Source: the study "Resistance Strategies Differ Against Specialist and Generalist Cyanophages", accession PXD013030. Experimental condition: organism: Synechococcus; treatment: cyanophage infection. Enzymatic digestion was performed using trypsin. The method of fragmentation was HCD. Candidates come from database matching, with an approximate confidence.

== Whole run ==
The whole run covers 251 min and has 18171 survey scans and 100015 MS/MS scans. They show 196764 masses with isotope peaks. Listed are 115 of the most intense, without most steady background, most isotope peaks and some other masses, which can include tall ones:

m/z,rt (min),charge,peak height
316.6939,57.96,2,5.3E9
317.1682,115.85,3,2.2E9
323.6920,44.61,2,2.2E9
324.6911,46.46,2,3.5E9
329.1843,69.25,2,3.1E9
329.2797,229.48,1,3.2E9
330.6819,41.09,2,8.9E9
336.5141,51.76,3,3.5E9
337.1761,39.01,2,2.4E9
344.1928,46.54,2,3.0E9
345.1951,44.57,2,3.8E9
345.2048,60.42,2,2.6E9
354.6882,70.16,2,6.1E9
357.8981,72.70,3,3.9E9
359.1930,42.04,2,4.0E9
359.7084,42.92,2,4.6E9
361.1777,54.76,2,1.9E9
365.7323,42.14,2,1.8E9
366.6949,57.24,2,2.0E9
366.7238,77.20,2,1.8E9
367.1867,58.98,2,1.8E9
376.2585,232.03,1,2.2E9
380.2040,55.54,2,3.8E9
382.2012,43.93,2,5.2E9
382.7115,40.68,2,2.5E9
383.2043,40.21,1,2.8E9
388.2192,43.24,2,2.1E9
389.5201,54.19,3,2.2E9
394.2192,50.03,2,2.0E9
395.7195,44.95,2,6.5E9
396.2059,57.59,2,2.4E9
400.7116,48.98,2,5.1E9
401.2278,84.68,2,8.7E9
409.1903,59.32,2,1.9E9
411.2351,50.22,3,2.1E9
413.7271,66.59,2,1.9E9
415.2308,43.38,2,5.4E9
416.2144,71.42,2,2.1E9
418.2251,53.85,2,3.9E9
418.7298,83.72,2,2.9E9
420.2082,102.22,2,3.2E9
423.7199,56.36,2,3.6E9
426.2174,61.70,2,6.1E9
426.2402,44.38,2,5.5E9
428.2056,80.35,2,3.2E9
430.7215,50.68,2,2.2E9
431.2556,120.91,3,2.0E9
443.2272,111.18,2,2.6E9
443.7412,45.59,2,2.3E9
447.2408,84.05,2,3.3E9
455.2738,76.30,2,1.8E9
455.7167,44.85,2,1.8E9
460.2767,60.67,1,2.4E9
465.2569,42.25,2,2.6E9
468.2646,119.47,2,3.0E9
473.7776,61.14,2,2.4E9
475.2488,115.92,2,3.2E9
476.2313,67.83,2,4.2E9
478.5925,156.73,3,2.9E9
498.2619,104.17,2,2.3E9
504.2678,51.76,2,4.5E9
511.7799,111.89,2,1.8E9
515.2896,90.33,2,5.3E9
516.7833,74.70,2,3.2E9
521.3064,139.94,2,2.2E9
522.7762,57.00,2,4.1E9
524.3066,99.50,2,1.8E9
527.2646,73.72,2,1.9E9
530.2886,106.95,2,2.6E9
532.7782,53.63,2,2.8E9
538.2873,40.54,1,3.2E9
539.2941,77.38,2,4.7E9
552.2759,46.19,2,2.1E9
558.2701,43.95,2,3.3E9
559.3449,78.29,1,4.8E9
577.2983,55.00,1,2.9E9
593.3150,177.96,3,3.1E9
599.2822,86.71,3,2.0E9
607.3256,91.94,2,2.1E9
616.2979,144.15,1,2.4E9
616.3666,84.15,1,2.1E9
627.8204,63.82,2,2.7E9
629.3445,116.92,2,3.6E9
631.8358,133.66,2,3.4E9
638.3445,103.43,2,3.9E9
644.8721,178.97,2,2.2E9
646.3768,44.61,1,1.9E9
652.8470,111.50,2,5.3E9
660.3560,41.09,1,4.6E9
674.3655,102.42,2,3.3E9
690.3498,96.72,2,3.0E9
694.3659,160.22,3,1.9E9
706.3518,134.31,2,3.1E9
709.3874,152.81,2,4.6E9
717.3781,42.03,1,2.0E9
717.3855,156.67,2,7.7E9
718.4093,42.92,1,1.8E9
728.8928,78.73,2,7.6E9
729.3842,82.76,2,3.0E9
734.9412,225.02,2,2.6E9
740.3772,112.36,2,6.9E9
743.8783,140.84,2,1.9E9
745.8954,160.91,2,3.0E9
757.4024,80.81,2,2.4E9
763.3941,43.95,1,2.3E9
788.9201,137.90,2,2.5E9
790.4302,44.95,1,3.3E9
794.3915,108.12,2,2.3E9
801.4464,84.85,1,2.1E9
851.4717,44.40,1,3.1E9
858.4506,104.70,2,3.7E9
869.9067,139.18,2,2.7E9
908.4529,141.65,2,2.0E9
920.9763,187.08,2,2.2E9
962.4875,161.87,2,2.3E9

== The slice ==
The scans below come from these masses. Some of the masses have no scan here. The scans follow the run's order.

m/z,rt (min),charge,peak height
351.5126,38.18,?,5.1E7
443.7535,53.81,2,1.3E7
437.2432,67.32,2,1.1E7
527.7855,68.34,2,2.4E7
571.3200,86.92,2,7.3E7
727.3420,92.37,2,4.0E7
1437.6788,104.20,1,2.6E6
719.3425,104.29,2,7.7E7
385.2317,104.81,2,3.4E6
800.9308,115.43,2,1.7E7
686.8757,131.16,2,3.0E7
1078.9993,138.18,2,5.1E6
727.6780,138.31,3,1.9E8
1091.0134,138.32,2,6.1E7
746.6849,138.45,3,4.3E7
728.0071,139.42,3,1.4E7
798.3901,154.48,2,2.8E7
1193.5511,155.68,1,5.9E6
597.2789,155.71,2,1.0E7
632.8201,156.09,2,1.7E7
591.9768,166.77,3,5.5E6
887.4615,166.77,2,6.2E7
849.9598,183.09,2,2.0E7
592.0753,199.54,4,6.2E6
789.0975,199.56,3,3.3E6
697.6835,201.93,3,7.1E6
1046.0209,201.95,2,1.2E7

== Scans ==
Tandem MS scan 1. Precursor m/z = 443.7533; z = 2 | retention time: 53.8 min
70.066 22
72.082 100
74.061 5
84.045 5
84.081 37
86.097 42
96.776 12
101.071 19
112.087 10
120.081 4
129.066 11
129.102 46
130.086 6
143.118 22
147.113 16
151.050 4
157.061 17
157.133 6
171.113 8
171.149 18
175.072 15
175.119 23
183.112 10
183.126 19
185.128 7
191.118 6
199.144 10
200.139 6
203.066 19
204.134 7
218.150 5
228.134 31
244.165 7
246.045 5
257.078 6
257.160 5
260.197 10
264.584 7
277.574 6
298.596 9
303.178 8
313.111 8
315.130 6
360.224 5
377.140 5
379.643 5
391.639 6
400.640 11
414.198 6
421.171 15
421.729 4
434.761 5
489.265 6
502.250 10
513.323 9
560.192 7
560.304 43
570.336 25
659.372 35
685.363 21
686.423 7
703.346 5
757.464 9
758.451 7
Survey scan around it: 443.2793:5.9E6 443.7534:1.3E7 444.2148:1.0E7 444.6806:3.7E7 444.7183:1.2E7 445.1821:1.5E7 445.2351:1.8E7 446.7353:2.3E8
Assigned peaks: y1+ = 147.113, y6+ = 659.372, y7+ = 758.451, b2+ = 228.134, y1-H2O+ = 129.102, y1-NH3+ = 130.086, a1+ = 101.071, a2+ = 200.139, int(AQVD) = 414.198, imm. V = 72.082, imm. Q-NH3 = 84.045, imm. K-NH3 = 84.081
Shortlist:
1. QVAQVDVK | unlikely, 30%
2. ALAAGTTPGK | unlikely, 15%
The evidence is split between these peptides.

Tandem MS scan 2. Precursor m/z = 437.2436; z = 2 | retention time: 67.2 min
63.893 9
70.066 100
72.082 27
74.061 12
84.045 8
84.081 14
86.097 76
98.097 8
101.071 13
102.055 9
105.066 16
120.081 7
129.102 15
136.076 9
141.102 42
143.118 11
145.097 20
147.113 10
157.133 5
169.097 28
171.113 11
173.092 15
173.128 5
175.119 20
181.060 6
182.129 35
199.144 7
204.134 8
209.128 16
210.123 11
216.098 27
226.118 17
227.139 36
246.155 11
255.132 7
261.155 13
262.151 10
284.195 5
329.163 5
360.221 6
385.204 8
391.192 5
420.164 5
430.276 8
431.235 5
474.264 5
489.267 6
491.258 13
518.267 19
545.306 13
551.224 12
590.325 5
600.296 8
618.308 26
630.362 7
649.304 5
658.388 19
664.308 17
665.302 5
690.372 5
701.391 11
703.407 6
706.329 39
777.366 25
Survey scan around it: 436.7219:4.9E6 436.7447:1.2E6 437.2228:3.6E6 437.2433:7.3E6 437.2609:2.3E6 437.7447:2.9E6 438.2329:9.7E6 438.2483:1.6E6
Assigned peaks: y1+ = 175.119, y2+ = 246.155, y4+ = 474.264, y6+ = 630.362, y7+ = 701.391, b2+ = 173.092, b3-H2O+ = 226.118, a1+ = 74.061, a2+ = 145.097, imm. V = 72.082, imm. L/I = 86.097
Shortlist:
1. TAAGVLDAR | confident, 98%

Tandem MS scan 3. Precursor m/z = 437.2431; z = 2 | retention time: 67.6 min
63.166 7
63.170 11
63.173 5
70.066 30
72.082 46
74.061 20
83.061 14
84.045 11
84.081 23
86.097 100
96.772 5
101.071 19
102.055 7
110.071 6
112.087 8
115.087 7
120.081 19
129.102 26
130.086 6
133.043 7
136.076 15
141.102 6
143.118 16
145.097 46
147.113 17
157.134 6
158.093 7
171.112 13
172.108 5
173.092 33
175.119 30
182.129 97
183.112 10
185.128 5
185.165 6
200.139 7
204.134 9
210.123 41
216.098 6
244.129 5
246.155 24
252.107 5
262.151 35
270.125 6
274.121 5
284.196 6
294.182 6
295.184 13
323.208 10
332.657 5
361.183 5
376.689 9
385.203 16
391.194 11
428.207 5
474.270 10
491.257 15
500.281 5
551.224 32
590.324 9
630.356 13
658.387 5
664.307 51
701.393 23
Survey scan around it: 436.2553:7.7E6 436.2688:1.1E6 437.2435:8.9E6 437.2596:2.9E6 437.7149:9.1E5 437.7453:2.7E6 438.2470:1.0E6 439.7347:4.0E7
Same precursor as scan 2 and at about the same time. Recurring here: scan 2's b2+, y1+, y2+, y4+, y6+ and y7+.
Assigned peaks: y1+ = 175.119, y2+ = 246.155, y3+ = 361.183, y4+ = 474.270, y6+ = 630.356, y7+ = 701.393, b2+ = 173.092, b3+ = 244.129, y1-NH3+ = 158.093, a1+ = 74.061, a2+ = 145.097, imm. V = 72.082, imm. L/I = 86.097, imm. R-NH3 = 112.087
Shortlist:
1. TAAGVLDAR | confident, 99%

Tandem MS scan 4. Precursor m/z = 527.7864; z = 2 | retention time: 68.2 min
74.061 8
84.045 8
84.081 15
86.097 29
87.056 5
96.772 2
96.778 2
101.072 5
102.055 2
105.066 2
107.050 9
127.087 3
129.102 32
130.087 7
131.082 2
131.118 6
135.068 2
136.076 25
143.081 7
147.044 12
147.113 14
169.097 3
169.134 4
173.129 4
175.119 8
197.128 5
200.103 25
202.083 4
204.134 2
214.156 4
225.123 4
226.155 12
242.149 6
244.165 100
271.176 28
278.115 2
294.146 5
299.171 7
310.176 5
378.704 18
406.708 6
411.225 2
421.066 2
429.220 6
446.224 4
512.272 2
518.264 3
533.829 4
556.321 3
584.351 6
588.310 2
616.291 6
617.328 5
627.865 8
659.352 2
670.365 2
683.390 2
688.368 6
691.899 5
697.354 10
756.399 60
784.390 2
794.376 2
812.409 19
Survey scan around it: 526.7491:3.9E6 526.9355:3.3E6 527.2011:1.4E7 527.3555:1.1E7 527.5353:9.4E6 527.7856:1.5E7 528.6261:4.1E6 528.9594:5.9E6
Assigned peaks: y1+ = 175.119, y5+ = 588.310, y6+ = 659.352, y7+ = 756.399, y7++ = 378.704, b2+ = 143.081, b3+ = 200.103, b4+ = 299.171, a4+ = 271.176, imm. E-H2O = 84.045, imm. L/I = 86.097, imm. N = 87.056, imm. E = 102.055
Shortlist:
1. AAGVPAGNIER | confident, 99%
Probably co-isolated: KPEYVAPGGNAYGQK, charge 3, m/z 526.94; its peaks: y1+ = 147.113, b2+ = 226.155, b4+ = 518.264, b5+ = 617.328, b6+ = 688.368, y8+ = 794.376

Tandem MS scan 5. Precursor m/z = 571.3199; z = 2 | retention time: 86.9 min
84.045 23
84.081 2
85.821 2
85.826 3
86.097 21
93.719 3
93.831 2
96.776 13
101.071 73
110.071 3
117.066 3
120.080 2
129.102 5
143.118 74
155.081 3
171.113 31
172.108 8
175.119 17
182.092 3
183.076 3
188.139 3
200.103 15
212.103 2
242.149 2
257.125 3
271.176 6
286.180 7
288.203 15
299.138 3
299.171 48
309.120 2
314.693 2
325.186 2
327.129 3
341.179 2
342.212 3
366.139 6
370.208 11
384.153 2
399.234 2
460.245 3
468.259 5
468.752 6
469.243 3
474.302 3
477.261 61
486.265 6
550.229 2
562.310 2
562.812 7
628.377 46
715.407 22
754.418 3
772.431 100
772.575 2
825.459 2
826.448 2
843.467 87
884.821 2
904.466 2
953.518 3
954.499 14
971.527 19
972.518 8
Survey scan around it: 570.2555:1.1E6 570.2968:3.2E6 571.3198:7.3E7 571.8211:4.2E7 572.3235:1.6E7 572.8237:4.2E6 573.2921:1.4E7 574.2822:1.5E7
Assigned peaks: y1+ = 175.119, y2+ = 288.203, y4+ = 474.302, y6+ = 628.377, y6++ = 314.693, y7+ = 715.407, y8+ = 772.431, y9+ = 843.467, y10+ = 971.527, y10++ = 486.265, b2+ = 171.113, b3+ = 299.171, b4+ = 370.208, y8-H2O+ = 754.418, y9-H2O+ = 825.459, y9-NH3+ = 826.448, y10-H2O+ = 953.518, y10-NH3+ = 954.499, y10-H2O++ = 477.261, a2+ = 143.118, a3+ = 271.176, a4+ = 342.212, precursor-H2O++ = 562.310, int(GP) = 155.081, int(QA-CO) = 172.108, int(QA) = 200.103, int(IQ) = 242.149, int(QAG) = 257.125, int(GPSV) = 341.179, imm. Q-NH3 = 84.045, imm. L/I = 86.097, imm. Q = 101.071
Shortlist:
1. GIQAGSGPSVIR | confident, 99%

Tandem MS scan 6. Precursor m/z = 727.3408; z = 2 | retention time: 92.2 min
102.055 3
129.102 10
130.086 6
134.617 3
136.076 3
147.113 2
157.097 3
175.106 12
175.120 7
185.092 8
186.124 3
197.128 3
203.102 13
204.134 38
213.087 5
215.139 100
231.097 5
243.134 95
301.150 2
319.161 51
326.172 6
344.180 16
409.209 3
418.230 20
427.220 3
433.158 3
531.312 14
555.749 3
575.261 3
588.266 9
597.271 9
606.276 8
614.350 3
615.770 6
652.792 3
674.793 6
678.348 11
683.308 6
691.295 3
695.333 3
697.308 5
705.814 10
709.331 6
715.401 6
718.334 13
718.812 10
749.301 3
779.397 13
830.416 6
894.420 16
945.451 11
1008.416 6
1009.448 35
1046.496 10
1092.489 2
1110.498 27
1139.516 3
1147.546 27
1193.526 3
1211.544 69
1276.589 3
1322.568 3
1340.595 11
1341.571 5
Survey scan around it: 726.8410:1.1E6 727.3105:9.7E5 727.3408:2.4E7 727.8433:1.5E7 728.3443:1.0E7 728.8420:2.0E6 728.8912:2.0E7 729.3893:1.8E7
Assigned peaks: y1+ = 147.113, y2+ = 204.134, y3+ = 319.161, y4+ = 418.230, y5+ = 531.312, y6+ = 678.348, y7+ = 779.397, y8+ = 894.420, y9+ = 1009.448, y10+ = 1110.498, y10++ = 555.749, y11+ = 1211.544, y11++ = 606.276, y12+ = 1340.595, b2+ = 243.134, b3+ = 344.180, y1-H2O+ = 129.102, y1-NH3+ = 130.086, y2-H2O+ = 186.124, y3-H2O+ = 301.150, y6-CH4SO+ = 614.350, y7-CH4SO+ = 715.401, y9-CH4SO+ = 945.451, y10-CH4SO+ = 1046.496, y10-H2O+ = 1092.489, y11-CH4SO+ = 1147.546, y11-H2O+ = 1193.526, y11-H2O++ = 597.271, y12-CH4SO+ = 1276.589, y12-H2O+ = 1322.568, b3-H2O+ = 326.172, b4-H2O+ = 427.220, a2+ = 215.139, precursor-H2O++ = 718.334, int(TT-CO) = 175.106, int(TT-H2O) = 185.092, int(TT) = 203.102, int(ET-H2O) = 213.087, int(ET) = 231.097, int(TTDD) = 433.158, imm. E = 102.055
Shortlist:
1. IETTDDTM(ox)LVN(deam)GK | confident, 99%

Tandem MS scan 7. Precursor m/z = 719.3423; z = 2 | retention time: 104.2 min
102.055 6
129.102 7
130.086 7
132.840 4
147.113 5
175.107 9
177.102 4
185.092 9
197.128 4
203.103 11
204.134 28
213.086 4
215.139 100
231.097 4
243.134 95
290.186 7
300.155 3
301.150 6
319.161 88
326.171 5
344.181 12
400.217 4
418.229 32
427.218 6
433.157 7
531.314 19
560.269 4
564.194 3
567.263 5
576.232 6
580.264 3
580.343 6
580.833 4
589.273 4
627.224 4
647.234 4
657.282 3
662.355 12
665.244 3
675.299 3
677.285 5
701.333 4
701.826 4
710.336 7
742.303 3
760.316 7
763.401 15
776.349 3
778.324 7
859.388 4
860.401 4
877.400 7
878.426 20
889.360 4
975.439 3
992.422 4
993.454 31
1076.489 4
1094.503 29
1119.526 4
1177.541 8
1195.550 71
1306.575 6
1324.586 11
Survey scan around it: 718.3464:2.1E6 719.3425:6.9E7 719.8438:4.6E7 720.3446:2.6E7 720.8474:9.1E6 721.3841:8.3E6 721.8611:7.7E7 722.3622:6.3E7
Against scan 6, the neutral mass is about 16.00 Da lighter. The peaks in common include that scan's b2+, b3+, y1+, y2+, y3+, y4+ and y5+. Shifted by that mass: scan 6's y6+ to 662.355, y7+ to 763.401, y8+ to 878.426, y9+ to 993.454, y10+ to 1094.503.
Assigned peaks: y1+ = 147.113, y2+ = 204.134, y3+ = 319.161, y4+ = 418.229, y5+ = 531.314, y6+ = 662.355, y7+ = 763.401, y8+ = 878.426, y9+ = 993.454, y10+ = 1094.503, y11+ = 1195.550, y12+ = 1324.586, b2+ = 243.134, b3+ = 344.181, b10+ = 1119.526, y1-H2O+ = 129.102, y1-NH3+ = 130.086, y3-H2O+ = 301.150, y4-H2O+ = 400.217, y9-H2O+ = 975.439, y10-H2O+ = 1076.489, y11-H2O+ = 1177.541, y11-H2O++ = 589.273, y12-H2O+ = 1306.575, b3-H2O+ = 326.171, b4-H2O+ = 427.218, b8-H2O+ = 889.360, a2+ = 215.139, precursor-H2O++ = 710.336, int(TT-CO) = 175.107, int(TT-H2O) = 185.092, int(TT) = 203.103, int(ET-H2O) = 213.086, int(ET) = 231.097, int(TTDD) = 433.157, imm. E = 102.055
Shortlist:
1. IETTDDTMLVN(deam)GK | confident, 99%

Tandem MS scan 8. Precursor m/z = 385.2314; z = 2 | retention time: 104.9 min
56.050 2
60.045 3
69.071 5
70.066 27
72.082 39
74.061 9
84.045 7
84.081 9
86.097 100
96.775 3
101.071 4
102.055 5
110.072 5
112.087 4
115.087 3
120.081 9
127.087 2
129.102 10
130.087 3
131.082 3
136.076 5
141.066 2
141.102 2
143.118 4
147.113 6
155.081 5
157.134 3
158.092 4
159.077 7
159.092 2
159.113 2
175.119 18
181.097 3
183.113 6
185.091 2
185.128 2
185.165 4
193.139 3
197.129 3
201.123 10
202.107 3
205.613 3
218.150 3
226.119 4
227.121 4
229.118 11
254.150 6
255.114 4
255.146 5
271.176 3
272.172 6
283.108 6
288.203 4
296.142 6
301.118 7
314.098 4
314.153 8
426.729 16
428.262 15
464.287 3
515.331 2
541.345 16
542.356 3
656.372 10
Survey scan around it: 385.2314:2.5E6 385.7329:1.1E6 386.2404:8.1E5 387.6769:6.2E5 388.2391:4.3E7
Assigned peaks: y1+ = 175.119, y2+ = 272.172, y4+ = 428.262, y5+ = 541.345, y5++ = 271.176, y6+ = 656.372, b2+ = 229.118, y1-NH3+ = 158.092, y2-NH3+ = 255.146, a2+ = 201.123, int(VP) = 197.129, int(GVP) = 254.150, imm. P = 70.066, imm. V = 72.082, imm. L/I = 86.097, imm. R-NH3 = 112.087
Shortlist:
1. IDIGVPR | confident, 98%

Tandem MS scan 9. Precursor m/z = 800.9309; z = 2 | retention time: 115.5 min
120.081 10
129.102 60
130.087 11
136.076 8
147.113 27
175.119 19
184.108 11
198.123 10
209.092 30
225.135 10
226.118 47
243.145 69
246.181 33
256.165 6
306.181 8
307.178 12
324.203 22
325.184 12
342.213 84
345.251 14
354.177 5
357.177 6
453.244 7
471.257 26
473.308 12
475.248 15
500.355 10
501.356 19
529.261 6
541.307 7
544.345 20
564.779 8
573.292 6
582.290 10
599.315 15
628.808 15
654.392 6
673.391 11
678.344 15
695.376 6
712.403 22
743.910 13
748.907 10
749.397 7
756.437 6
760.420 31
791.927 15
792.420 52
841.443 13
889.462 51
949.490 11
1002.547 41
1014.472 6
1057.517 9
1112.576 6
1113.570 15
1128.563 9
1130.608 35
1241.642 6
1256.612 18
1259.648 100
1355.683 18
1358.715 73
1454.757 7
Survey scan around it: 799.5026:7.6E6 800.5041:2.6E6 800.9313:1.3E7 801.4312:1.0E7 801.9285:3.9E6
Assigned peaks: y1+ = 147.113, y2+ = 246.181, y3+ = 345.251, y4+ = 473.308, y5+ = 544.345, y6+ = 673.391, y7+ = 760.420, y8+ = 889.462, y9+ = 1002.547, y10+ = 1130.608, y11+ = 1259.648, y12+ = 1358.715, y13++ = 743.910, b2+ = 243.145, b3+ = 342.213, b4+ = 471.257, b5+ = 599.315, b6+ = 712.403, b7+ = 841.443, b9+ = 1057.517, b9++ = 529.261, b10+ = 1128.563, b10++ = 564.779, b11+ = 1256.612, b11++ = 628.808, b12+ = 1355.683, b12++ = 678.344, b13+ = 1454.757, y1-H2O+ = 129.102, y1-NH3+ = 130.087, y10-NH3+ = 1113.570, y11-H2O+ = 1241.642, b2-H2O+ = 225.135, b2-NH3+ = 226.118, b3-H2O+ = 324.203, b3-NH3+ = 325.184, b4-H2O+ = 453.244, b5-NH3+ = 582.290, b6-NH3+ = 695.376, precursor-H2O++ = 791.927, precursor-NH3++ = 792.420, int(VEQ) = 357.177
Shortlist:
1. NKVEQLESEAQVVK | confident, 99%

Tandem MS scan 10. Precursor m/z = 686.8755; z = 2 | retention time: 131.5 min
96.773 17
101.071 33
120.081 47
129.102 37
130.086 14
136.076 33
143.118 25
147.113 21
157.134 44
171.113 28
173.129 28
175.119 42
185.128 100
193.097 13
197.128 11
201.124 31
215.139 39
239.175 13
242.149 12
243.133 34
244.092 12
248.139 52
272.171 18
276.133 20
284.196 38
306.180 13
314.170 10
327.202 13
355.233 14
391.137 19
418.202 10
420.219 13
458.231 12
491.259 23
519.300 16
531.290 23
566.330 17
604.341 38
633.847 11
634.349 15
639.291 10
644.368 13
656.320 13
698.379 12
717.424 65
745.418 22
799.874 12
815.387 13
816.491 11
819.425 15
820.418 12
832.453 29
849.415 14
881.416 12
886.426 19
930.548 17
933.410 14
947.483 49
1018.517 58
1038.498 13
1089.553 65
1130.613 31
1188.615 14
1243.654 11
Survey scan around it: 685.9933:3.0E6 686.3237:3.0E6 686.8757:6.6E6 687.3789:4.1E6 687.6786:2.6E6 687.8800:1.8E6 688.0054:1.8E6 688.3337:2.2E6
Assigned peaks: y1+ = 175.119, y3+ = 418.202, y4+ = 531.290, y5+ = 644.368, y6+ = 745.418, y7+ = 832.453, y8+ = 947.483, y9+ = 1018.517, y10+ = 1089.553, y11+ = 1188.615, b2+ = 185.128, b3+ = 284.196, b4+ = 355.233, a2+ = 157.134, int(VAA) = 242.149
Shortlist:
1. ALVAADSTILNER | confident, 99%

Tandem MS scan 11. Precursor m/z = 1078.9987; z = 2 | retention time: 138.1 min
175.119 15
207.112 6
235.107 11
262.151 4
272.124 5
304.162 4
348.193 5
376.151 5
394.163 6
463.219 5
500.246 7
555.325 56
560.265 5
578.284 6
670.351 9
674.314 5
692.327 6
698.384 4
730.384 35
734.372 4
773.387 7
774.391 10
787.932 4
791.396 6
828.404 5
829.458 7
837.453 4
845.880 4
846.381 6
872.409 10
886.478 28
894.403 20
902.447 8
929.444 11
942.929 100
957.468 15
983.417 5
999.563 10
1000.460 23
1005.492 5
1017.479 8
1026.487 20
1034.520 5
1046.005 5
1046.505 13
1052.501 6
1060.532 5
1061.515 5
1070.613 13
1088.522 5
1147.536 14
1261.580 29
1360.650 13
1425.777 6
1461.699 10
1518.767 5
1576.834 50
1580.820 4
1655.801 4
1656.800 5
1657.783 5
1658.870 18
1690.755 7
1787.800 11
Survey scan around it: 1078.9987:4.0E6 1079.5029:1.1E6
Assigned peaks: y1+ = 175.119, y6+ = 774.391, y7+ = 902.447, y8+ = 1017.479, y9+ = 1088.522, y14+ = 1690.755, y14++ = 845.880, y15+ = 1787.800, y15++ = 894.403, y16++ = 942.929, b3+ = 272.124, b7+ = 692.327, y8-NH3+ = 1000.460, b7-H2O+ = 674.314, y14++ isotope = 846.381
Shortlist:
1. GDVPPPENFDADQPQTSWR at M+1 | probable, 90%

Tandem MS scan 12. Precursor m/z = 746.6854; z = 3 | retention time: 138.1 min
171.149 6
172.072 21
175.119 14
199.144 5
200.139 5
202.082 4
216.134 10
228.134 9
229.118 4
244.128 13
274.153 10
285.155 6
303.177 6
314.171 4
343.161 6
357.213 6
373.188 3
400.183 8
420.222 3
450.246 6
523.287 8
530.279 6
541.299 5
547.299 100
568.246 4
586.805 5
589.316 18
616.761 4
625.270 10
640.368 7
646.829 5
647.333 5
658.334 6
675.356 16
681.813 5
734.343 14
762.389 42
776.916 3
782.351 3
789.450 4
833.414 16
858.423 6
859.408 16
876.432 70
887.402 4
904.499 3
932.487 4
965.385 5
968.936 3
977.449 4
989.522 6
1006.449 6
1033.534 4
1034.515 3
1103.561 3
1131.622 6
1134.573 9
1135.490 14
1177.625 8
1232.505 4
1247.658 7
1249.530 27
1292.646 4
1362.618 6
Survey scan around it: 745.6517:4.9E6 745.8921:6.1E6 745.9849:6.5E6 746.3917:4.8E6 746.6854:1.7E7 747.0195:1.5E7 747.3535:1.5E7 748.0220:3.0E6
Assigned peaks: y1+ = 175.119, y2+ = 303.177, y3+ = 450.246, y4+ = 547.299, y4++ = 274.153, y5+ = 675.356, y6+ = 762.389, y7+ = 876.432, y8+ = 989.522, y9+ = 1103.561, y16++ = 977.449, b2+ = 172.072, b3+ = 285.155, b4+ = 400.183, b9+ = 1006.449, b10+ = 1135.490, b10++ = 568.246, b11+ = 1249.530, b11++ = 625.270, b12+ = 1362.618, b12++ = 681.813, b14++ = 782.351, y5-NH3+ = 658.334, y6-NH3++ = 373.188, y7-H2O+ = 858.423, y7-NH3+ = 859.408, y16-NH3++ = 968.936, b11-NH3+ = 1232.505, b11-NH3++ = 616.761, int(NI-CO) = 200.139, int(NS) = 202.082, int(KD-CO) = 216.134, int(NI) = 228.134, int(LD) = 229.118, int(KD) = 244.128
Shortlist:
1. (cam)-GGLDFTKDDENINSQPFQR | likely, 70%

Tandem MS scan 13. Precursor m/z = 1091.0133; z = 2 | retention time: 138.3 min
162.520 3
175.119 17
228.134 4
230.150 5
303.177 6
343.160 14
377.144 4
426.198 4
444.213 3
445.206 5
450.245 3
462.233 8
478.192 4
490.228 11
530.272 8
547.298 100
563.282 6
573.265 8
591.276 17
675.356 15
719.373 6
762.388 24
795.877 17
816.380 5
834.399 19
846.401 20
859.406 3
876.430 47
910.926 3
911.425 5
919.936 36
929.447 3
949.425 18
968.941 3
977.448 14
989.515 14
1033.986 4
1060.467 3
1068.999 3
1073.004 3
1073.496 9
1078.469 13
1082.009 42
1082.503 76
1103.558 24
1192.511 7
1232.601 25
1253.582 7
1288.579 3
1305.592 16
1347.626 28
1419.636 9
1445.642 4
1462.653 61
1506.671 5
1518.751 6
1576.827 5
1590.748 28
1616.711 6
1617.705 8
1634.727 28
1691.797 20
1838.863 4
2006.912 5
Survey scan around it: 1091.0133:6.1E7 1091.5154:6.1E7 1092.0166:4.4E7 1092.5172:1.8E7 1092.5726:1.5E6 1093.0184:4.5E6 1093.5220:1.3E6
Assigned peaks: y1+ = 175.119, y2+ = 303.177, y3+ = 450.245, y4+ = 547.298, y5+ = 675.356, y6+ = 762.388, y7+ = 876.430, y8+ = 989.515, y9+ = 1103.558, y10+ = 1232.601, y11+ = 1347.626, y12+ = 1462.653, y13+ = 1590.748, y13++ = 795.877, y14+ = 1691.797, y14++ = 846.401, y15+ = 1838.863, y15++ = 919.936, y16++ = 977.448, y17++ = 1033.986, b3+ = 228.134, b4+ = 343.160, b5+ = 490.228, b6+ = 591.276, b7+ = 719.373, b8+ = 834.399, b9+ = 949.425, b10+ = 1078.469, b11+ = 1192.511, b12+ = 1305.592, b13+ = 1419.636, b14+ = 1506.671, b15+ = 1634.727, b18+ = 2006.912, y4-NH3+ = 530.272, y7-NH3+ = 859.406, y15-H2O++ = 910.926, y15-NH3++ = 911.425, y16-NH3++ = 968.941, b6-H2O+ = 573.265, b8-H2O+ = 816.380, b12-NH3+ = 1288.579, b15-H2O+ = 1616.711, b15-NH3+ = 1617.705, a5+ = 462.233, a6+ = 563.282, precursor-H2O++ = 1082.009, precursor-NH3++ = 1082.503, int(TK) = 230.150
Shortlist:
1. GGLDFTKDDENINSQPFQR | confident, 99%

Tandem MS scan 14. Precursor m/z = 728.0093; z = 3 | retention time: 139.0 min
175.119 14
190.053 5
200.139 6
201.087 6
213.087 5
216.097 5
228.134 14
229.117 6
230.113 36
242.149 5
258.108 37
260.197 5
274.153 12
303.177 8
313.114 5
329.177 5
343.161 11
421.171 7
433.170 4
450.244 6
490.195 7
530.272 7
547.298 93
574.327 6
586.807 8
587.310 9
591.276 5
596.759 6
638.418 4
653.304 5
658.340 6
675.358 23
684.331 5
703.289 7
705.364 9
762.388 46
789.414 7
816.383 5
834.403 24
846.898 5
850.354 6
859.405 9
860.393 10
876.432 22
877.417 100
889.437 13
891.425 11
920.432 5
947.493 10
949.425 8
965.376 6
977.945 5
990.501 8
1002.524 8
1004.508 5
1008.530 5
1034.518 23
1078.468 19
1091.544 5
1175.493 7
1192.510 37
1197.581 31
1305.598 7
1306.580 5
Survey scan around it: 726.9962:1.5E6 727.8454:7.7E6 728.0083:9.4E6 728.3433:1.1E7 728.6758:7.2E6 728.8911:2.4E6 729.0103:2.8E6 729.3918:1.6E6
Against scan 13, this peptide measures about 0.99 Da heavier. Recurring here: scan 13's b11+, b12+, y1+, y2+, y3+, y4+, y5+ and y6+. Shifted by that mass, divided by the ion's charge: scan 13's y7+ to 877.417, y8+ to 990.501, y14++ to 846.898, y15++ to 920.432, y16++ to 977.945.
Assigned peaks: y1+ = 175.119, y2+ = 303.177, y3+ = 450.244, y4+ = 547.298, y4++ = 274.153, y5+ = 675.358, y6+ = 762.388, y7+ = 877.417, y8+ = 990.501, y14++ = 846.898, y15++ = 920.432, y16++ = 977.945, b3+ = 228.134, b4+ = 343.161, b6+ = 591.276, b8+ = 834.403, b9+ = 949.425, b10+ = 1078.468, b11+ = 1192.510, b11++ = 596.759, b12+ = 1305.598, b12++ = 653.304, y4-NH3+ = 530.272, y7-H2O+ = 859.405, y7-NH3+ = 860.393, b8-H2O+ = 816.383, b11-NH3+ = 1175.493, a3+ = 200.139, int(SQ) = 216.097, int(LD) = 229.117
Shortlist:
1. GGLDFTKDDENIN(deam)SQPFQR | confident, 99%

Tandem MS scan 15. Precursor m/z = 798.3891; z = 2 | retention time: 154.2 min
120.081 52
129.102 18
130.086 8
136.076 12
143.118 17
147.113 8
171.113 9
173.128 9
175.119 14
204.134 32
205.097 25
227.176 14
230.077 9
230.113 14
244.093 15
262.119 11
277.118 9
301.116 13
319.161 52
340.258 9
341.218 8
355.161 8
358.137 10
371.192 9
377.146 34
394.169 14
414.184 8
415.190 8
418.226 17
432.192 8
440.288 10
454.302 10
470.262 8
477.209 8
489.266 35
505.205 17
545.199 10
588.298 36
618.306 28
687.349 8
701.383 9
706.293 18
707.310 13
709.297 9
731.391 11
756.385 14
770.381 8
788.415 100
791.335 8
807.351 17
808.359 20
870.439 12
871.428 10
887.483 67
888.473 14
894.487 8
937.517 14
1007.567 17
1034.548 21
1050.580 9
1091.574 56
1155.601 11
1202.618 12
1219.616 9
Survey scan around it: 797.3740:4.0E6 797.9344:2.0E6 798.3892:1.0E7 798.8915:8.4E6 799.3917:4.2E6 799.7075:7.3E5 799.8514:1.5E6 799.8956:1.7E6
Assigned peaks: y1+ = 147.113, y2+ = 204.134, y3+ = 319.161, y4+ = 418.226, y5+ = 489.266, y6+ = 618.306, y7+ = 731.391, y8+ = 788.415, y9+ = 887.483, y10+ = 1034.548, y11+ = 1091.574, b2+ = 205.097, b3+ = 262.119, b4+ = 377.146, b5+ = 505.205, b7+ = 709.297, b8+ = 808.359, y1-H2O+ = 129.102, y1-NH3+ = 130.086, y12-NH3+ = 1202.618, b6-NH3+ = 545.199, b8-NH3+ = 791.335, a5+ = 477.209, int(GI-CO) = 143.118, int(GI) = 171.113, int(GGD) = 230.077, int(DQ) = 244.093, int(GDQ) = 301.116, int(GGDQ) = 358.137, int(GIEA) = 371.192, imm. F = 120.081
Shortlist:
1. FGGDQGFVGIEAVDGK | confident, 99%

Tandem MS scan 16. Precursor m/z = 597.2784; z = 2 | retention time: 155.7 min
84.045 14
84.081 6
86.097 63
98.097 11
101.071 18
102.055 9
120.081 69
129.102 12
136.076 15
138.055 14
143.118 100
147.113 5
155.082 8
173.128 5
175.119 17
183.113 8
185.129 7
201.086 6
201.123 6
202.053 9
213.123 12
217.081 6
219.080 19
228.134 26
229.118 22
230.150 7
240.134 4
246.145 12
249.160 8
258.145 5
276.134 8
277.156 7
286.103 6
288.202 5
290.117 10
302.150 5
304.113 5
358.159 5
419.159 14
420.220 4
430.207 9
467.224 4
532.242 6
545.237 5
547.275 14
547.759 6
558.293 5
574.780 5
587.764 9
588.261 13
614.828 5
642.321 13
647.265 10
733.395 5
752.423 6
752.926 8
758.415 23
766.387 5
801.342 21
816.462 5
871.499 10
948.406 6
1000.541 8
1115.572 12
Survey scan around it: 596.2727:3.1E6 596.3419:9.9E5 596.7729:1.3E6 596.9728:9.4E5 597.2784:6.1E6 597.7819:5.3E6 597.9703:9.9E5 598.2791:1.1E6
Assigned peaks: y2+ = 246.145, b2+ = 219.080, b3+ = 290.117, b4+ = 419.159, b5+ = 532.242, b6+ = 647.265, b8+ = 801.342, b9+ = 948.406, y2-H2O+ = 228.134, y2-NH3+ = 229.118, b2-CH4SO+ = 155.082, int(PGF) = 302.150, int(EID) = 358.159, int(PGFQ) = 430.207, imm. E-H2O = 84.045, imm. L/I = 86.097, imm. Q = 101.071, imm. E = 102.055, imm. F = 120.081
Shortlist:
1. AM(ox)AEIDPGFQV | confident, 99%

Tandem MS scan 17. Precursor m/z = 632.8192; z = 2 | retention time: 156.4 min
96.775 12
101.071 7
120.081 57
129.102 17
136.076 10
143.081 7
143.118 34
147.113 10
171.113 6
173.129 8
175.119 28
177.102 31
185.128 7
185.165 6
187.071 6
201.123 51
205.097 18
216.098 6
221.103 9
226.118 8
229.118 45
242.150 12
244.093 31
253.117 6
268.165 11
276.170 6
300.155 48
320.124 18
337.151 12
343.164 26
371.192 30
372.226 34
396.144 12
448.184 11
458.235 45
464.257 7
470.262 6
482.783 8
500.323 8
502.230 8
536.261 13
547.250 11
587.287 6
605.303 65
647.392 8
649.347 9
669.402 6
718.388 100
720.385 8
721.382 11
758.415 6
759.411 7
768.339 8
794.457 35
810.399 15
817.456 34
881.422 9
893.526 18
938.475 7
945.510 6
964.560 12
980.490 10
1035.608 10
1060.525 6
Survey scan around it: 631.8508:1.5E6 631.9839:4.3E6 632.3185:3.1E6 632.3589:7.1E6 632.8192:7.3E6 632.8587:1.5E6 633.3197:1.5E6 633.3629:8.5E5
Assigned peaks: y1+ = 175.119, y4+ = 458.235, y5+ = 605.303, y6+ = 718.388, y7+ = 817.456, y8+ = 945.510, b2+ = 205.097, b3+ = 320.124, b4+ = 448.184, b5+ = 547.250, y8-H2O++ = 464.257, a2+ = 177.102, int(DQV) = 343.164, imm. Q = 101.071, imm. F = 120.081
Shortlist:
1. GFDQVIFPADR | confident, 99%
Probably co-isolated: DLAAVFFKPQK, charge 2, m/z 632.36; its peaks: y1+ = 147.113, b2+ = 229.118, b3+ = 300.155, b4+ = 371.192, y3+ = 372.226, b5+ = 470.262, y4+ = 500.323, y6+ = 794.457, y7+ = 893.526, y8+ = 964.560

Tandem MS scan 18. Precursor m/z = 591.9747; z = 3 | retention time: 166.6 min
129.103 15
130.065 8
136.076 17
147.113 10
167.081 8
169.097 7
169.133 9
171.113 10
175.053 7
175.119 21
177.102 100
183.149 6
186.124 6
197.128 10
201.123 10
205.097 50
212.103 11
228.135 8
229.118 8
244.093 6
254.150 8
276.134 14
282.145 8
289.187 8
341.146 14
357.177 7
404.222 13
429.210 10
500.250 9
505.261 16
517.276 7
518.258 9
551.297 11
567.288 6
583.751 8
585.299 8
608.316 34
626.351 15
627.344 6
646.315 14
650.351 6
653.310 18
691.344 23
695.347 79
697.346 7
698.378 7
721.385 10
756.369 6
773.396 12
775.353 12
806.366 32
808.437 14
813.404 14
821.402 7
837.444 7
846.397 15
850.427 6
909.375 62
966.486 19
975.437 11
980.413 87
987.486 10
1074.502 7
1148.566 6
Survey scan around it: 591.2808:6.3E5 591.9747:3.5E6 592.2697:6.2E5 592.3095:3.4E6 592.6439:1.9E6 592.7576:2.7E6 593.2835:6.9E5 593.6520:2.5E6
Assigned peaks: y1+ = 175.119, y3+ = 404.222, y4+ = 551.297, y5+ = 608.316, y6+ = 695.347, y7+ = 808.437, y10+ = 1148.566, b2+ = 171.113, b7+ = 626.351, b9+ = 837.444, b10+ = 966.486, int(GGL) = 228.135, int(EPN) = 341.146, int(NEL) = 357.177
Shortlist:
1. LGVGGLEPNELSGFQTR | confident, 99%
Probably co-isolated: QAAQSVIVEAEQEVDR, charge 3, m/z 591.30; its peaks: y4+ = 518.258, b6+ = 585.299, y5+ = 646.315, b7+ = 698.378, y6+ = 775.353, y7+ = 846.397, y8+ = 975.437, y9+ = 1074.502

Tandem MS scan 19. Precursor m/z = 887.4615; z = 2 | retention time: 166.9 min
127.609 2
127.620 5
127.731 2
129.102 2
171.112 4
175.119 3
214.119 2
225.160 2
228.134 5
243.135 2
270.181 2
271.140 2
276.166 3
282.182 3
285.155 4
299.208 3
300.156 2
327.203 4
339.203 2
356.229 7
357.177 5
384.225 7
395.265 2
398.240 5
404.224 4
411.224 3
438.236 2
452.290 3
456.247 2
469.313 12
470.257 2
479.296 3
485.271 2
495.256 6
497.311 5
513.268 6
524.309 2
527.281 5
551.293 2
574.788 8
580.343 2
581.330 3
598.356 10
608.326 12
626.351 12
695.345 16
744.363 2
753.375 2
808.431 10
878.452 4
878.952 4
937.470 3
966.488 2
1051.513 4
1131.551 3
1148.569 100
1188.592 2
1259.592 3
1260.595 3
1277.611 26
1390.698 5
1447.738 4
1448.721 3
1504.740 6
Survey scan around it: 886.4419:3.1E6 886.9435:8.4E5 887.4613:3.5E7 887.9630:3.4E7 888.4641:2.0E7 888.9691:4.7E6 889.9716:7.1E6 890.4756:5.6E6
The same neutral mass as scan 18, at another charge and at about the same time. Recurring here: that scan's b7+, b10+, y1+, y3+, y4+, y6+, y7+ and y10+.
Assigned peaks: y1+ = 175.119, y2+ = 276.166, y3+ = 404.224, y4+ = 551.293, y6+ = 695.345, y7+ = 808.431, y8+ = 937.470, y9+ = 1051.513, y10+ = 1148.569, y10++ = 574.788, y11+ = 1277.611, y12+ = 1390.698, y14+ = 1504.740, b2+ = 171.112, b3+ = 270.181, b4+ = 327.203, b5+ = 384.225, b6+ = 497.311, b7+ = 626.351, b10+ = 966.488, y10-NH3+ = 1131.551, y11-H2O+ = 1259.592, y11-NH3+ = 1260.595, y14-NH3++ = 744.363, b6-H2O+ = 479.296, a4+ = 299.208, a5+ = 356.229, a6+ = 469.313, a7+ = 598.356, precursor-H2O++ = 878.452, precursor-NH3++ = 878.952, int(GVG) = 214.119, int(GGL) = 228.134, int(LE) = 243.135, int(GVGG) = 271.140, int(GLE) = 300.156, int(NEL) = 357.177
Shortlist:
1. LGVGGLEPNELSGFQTR | confident, 99%

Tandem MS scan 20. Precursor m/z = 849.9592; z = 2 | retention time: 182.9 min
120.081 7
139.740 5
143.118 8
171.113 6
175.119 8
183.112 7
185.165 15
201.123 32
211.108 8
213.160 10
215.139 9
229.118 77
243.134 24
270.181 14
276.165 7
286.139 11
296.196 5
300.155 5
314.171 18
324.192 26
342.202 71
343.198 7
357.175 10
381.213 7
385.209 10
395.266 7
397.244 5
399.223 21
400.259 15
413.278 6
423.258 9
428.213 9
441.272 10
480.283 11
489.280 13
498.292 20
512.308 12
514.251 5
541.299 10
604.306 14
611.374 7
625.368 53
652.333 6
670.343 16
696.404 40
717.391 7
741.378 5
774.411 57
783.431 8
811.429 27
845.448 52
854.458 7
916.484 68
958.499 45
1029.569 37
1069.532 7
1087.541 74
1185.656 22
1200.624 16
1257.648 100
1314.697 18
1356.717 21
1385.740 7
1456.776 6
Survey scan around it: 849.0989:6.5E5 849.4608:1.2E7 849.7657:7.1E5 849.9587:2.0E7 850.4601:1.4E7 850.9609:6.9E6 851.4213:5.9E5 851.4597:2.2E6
Assigned peaks: y1+ = 175.119, y2+ = 276.165, y4+ = 489.280, y5+ = 604.306, y6+ = 717.391, y7+ = 774.411, y8+ = 845.448, y9+ = 916.484, y10+ = 1029.569, y11+ = 1185.656, y12+ = 1314.697, y13+ = 1385.740, y14+ = 1456.776, b2+ = 243.134, b3+ = 314.171, b4+ = 385.209, b5+ = 514.251, b6+ = 670.343, b7+ = 783.431, b8+ = 854.458, b6-H2O+ = 652.333, a2+ = 215.139, int(GLD) = 286.139, int(AEK(fo)) = 357.175, int(EK(fo)L-H2O) = 381.213, int(EK(fo)L) = 399.223, int(AAEK(fo)) = 428.213
Shortlist:
1. LEAAEK(fo)LAAGLDNVTR | probable, 90%

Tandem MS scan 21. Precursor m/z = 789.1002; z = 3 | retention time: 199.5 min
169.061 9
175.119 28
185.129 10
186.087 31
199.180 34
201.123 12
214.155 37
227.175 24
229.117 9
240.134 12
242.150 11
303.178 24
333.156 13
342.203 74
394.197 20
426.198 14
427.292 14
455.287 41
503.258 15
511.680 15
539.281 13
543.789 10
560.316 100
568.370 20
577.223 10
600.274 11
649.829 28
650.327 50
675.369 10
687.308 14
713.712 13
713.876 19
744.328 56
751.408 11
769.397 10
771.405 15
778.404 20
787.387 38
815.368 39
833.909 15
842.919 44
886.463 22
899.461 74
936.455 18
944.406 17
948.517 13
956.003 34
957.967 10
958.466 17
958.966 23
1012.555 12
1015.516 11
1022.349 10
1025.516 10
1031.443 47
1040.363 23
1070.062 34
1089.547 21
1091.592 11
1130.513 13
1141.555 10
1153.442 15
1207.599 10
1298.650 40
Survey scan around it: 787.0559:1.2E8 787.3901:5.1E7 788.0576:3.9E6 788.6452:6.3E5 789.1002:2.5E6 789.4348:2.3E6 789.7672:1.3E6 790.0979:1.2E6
Assigned peaks: y1+ = 175.119, y2+ = 303.178, y4+ = 503.258, y5+ = 650.327, y6+ = 787.387, y6++ = 394.197, y9++ = 543.789, y11+ = 1298.650, y11++ = 649.829, y12++ = 713.876, y13++ = 778.404, y14++ = 842.919, y15++ = 899.461, y16++ = 956.003, y18++ = 1070.062, y18+++ = 713.712, y19+++ = 751.408, b2+ = 227.175, b3+ = 342.203, b4+ = 455.287, b5+ = 568.370, y13-H2O++ = 769.397, y14-H2O++ = 833.909, b12-NH3++ = 675.369, a2+ = 199.180, a4+ = 427.292, int(SI) = 201.123, int(LD) = 229.117
Shortlist:
1. LLDLLLEEKPDSIVHFAEQR | confident, 99%

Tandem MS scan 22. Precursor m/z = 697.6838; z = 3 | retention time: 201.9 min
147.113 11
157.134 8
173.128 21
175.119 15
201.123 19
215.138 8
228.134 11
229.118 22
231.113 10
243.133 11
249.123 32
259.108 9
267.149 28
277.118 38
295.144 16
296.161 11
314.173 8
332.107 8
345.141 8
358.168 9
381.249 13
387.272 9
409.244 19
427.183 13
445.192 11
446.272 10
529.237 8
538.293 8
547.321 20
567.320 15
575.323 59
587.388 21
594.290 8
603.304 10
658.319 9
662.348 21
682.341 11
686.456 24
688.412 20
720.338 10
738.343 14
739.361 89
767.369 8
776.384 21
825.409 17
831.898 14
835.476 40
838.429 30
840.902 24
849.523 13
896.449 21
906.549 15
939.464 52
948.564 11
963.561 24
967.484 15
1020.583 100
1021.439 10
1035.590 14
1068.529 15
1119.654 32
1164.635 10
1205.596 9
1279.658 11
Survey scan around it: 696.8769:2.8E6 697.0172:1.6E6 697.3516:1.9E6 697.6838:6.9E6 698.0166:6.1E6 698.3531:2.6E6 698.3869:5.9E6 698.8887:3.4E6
Assigned peaks: y1+ = 147.113, y3+ = 409.244, y6+ = 682.341, y7+ = 739.361, y8+ = 838.429, b2+ = 295.144, b7+ = 738.343, b7-H2O+ = 720.338, a2+ = 267.149, int(DVV) = 314.173, int(TAGD) = 345.141
Shortlist:
1. FFTAGDVVDSITVGDGTYVK | probable, 90%

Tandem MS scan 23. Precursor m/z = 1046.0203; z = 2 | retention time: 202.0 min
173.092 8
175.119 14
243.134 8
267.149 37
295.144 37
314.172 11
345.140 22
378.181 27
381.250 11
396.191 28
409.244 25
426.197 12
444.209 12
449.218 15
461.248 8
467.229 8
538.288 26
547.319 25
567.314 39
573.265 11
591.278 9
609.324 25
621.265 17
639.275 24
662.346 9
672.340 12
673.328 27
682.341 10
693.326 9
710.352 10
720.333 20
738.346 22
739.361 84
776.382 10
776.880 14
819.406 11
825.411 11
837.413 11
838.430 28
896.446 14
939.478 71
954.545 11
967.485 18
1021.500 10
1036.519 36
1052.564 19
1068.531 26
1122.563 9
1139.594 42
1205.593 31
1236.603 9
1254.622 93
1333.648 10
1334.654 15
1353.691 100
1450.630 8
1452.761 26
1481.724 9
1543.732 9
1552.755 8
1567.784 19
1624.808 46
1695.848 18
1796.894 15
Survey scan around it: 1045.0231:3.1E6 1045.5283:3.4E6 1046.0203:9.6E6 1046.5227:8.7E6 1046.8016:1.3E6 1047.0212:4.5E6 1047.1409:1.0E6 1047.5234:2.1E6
The same neutral mass as scan 22, at another charge and at about the same time. Recurring here: that scan's b2+, b7+, y3+, y6+, y7+ and y8+.
Assigned peaks: y3+ = 409.244, y5+ = 567.314, y6+ = 682.341, y7+ = 739.361, y8+ = 838.430, y9+ = 939.478, y10+ = 1052.564, y11+ = 1139.594, y12+ = 1254.622, y13+ = 1353.691, y14+ = 1452.761, y15+ = 1567.784, y16+ = 1624.808, y17+ = 1695.848, y18+ = 1796.894, b2+ = 295.144, b3+ = 396.191, b4+ = 467.229, b6+ = 639.275, b7+ = 738.346, b8+ = 837.413, y11-NH3+ = 1122.563, y12-H2O+ = 1236.603, b3-H2O+ = 378.181, b4-H2O+ = 449.218, b6-H2O+ = 621.265, b7-H2O+ = 720.333, b8-H2O+ = 819.406, b13-H2O+ = 1334.654, a2+ = 267.149, a7+ = 710.352, int(TA) = 173.092, int(DVV) = 314.172, int(TAGD) = 345.140
Shortlist:
1. FFTAGDVVDSITVGDGTYVK | confident, 99%

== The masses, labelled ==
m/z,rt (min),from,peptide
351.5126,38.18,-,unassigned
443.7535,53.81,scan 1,QVAQVDVK (only a guess)
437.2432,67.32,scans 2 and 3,TAAGVLDAR
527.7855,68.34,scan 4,AAGVPAGNIER
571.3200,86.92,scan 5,GIQAGSGPSVIR
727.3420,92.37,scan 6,IETTDDTM(ox)LVN(deam)GK
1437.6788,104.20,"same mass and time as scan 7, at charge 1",IETTDDTMLVN(deam)GK
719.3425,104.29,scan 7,IETTDDTMLVN(deam)GK
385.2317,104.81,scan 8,IDIGVPR
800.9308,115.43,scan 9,NKVEQLESEAQVVK
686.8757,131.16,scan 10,ALVAADSTILNER
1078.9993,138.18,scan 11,GDVPPPENFDADQPQTSWR at M+1
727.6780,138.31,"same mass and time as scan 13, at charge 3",GGLDFTKDDENINSQPFQR
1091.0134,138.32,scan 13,GGLDFTKDDENINSQPFQR
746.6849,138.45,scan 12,(cam)-GGLDFTKDDENINSQPFQR (uncertain)
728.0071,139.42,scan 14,GGLDFTKDDENIN(deam)SQPFQR
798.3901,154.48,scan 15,FGGDQGFVGIEAVDGK
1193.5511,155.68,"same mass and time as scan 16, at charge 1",AM(ox)AEIDPGFQV
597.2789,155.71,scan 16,AM(ox)AEIDPGFQV
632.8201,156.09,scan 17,GFDQVIFPADR
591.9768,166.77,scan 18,LGVGGLEPNELSGFQTR
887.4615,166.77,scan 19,LGVGGLEPNELSGFQTR
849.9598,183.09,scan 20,LEAAEK(fo)LAAGLDNVTR
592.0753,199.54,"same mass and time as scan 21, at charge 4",LLDLLLEEKPDSIVHFAEQR
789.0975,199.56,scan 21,LLDLLLEEKPDSIVHFAEQR
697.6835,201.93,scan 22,FFTAGDVVDSITVGDGTYVK
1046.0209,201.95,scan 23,FFTAGDVVDSITVGDGTYVK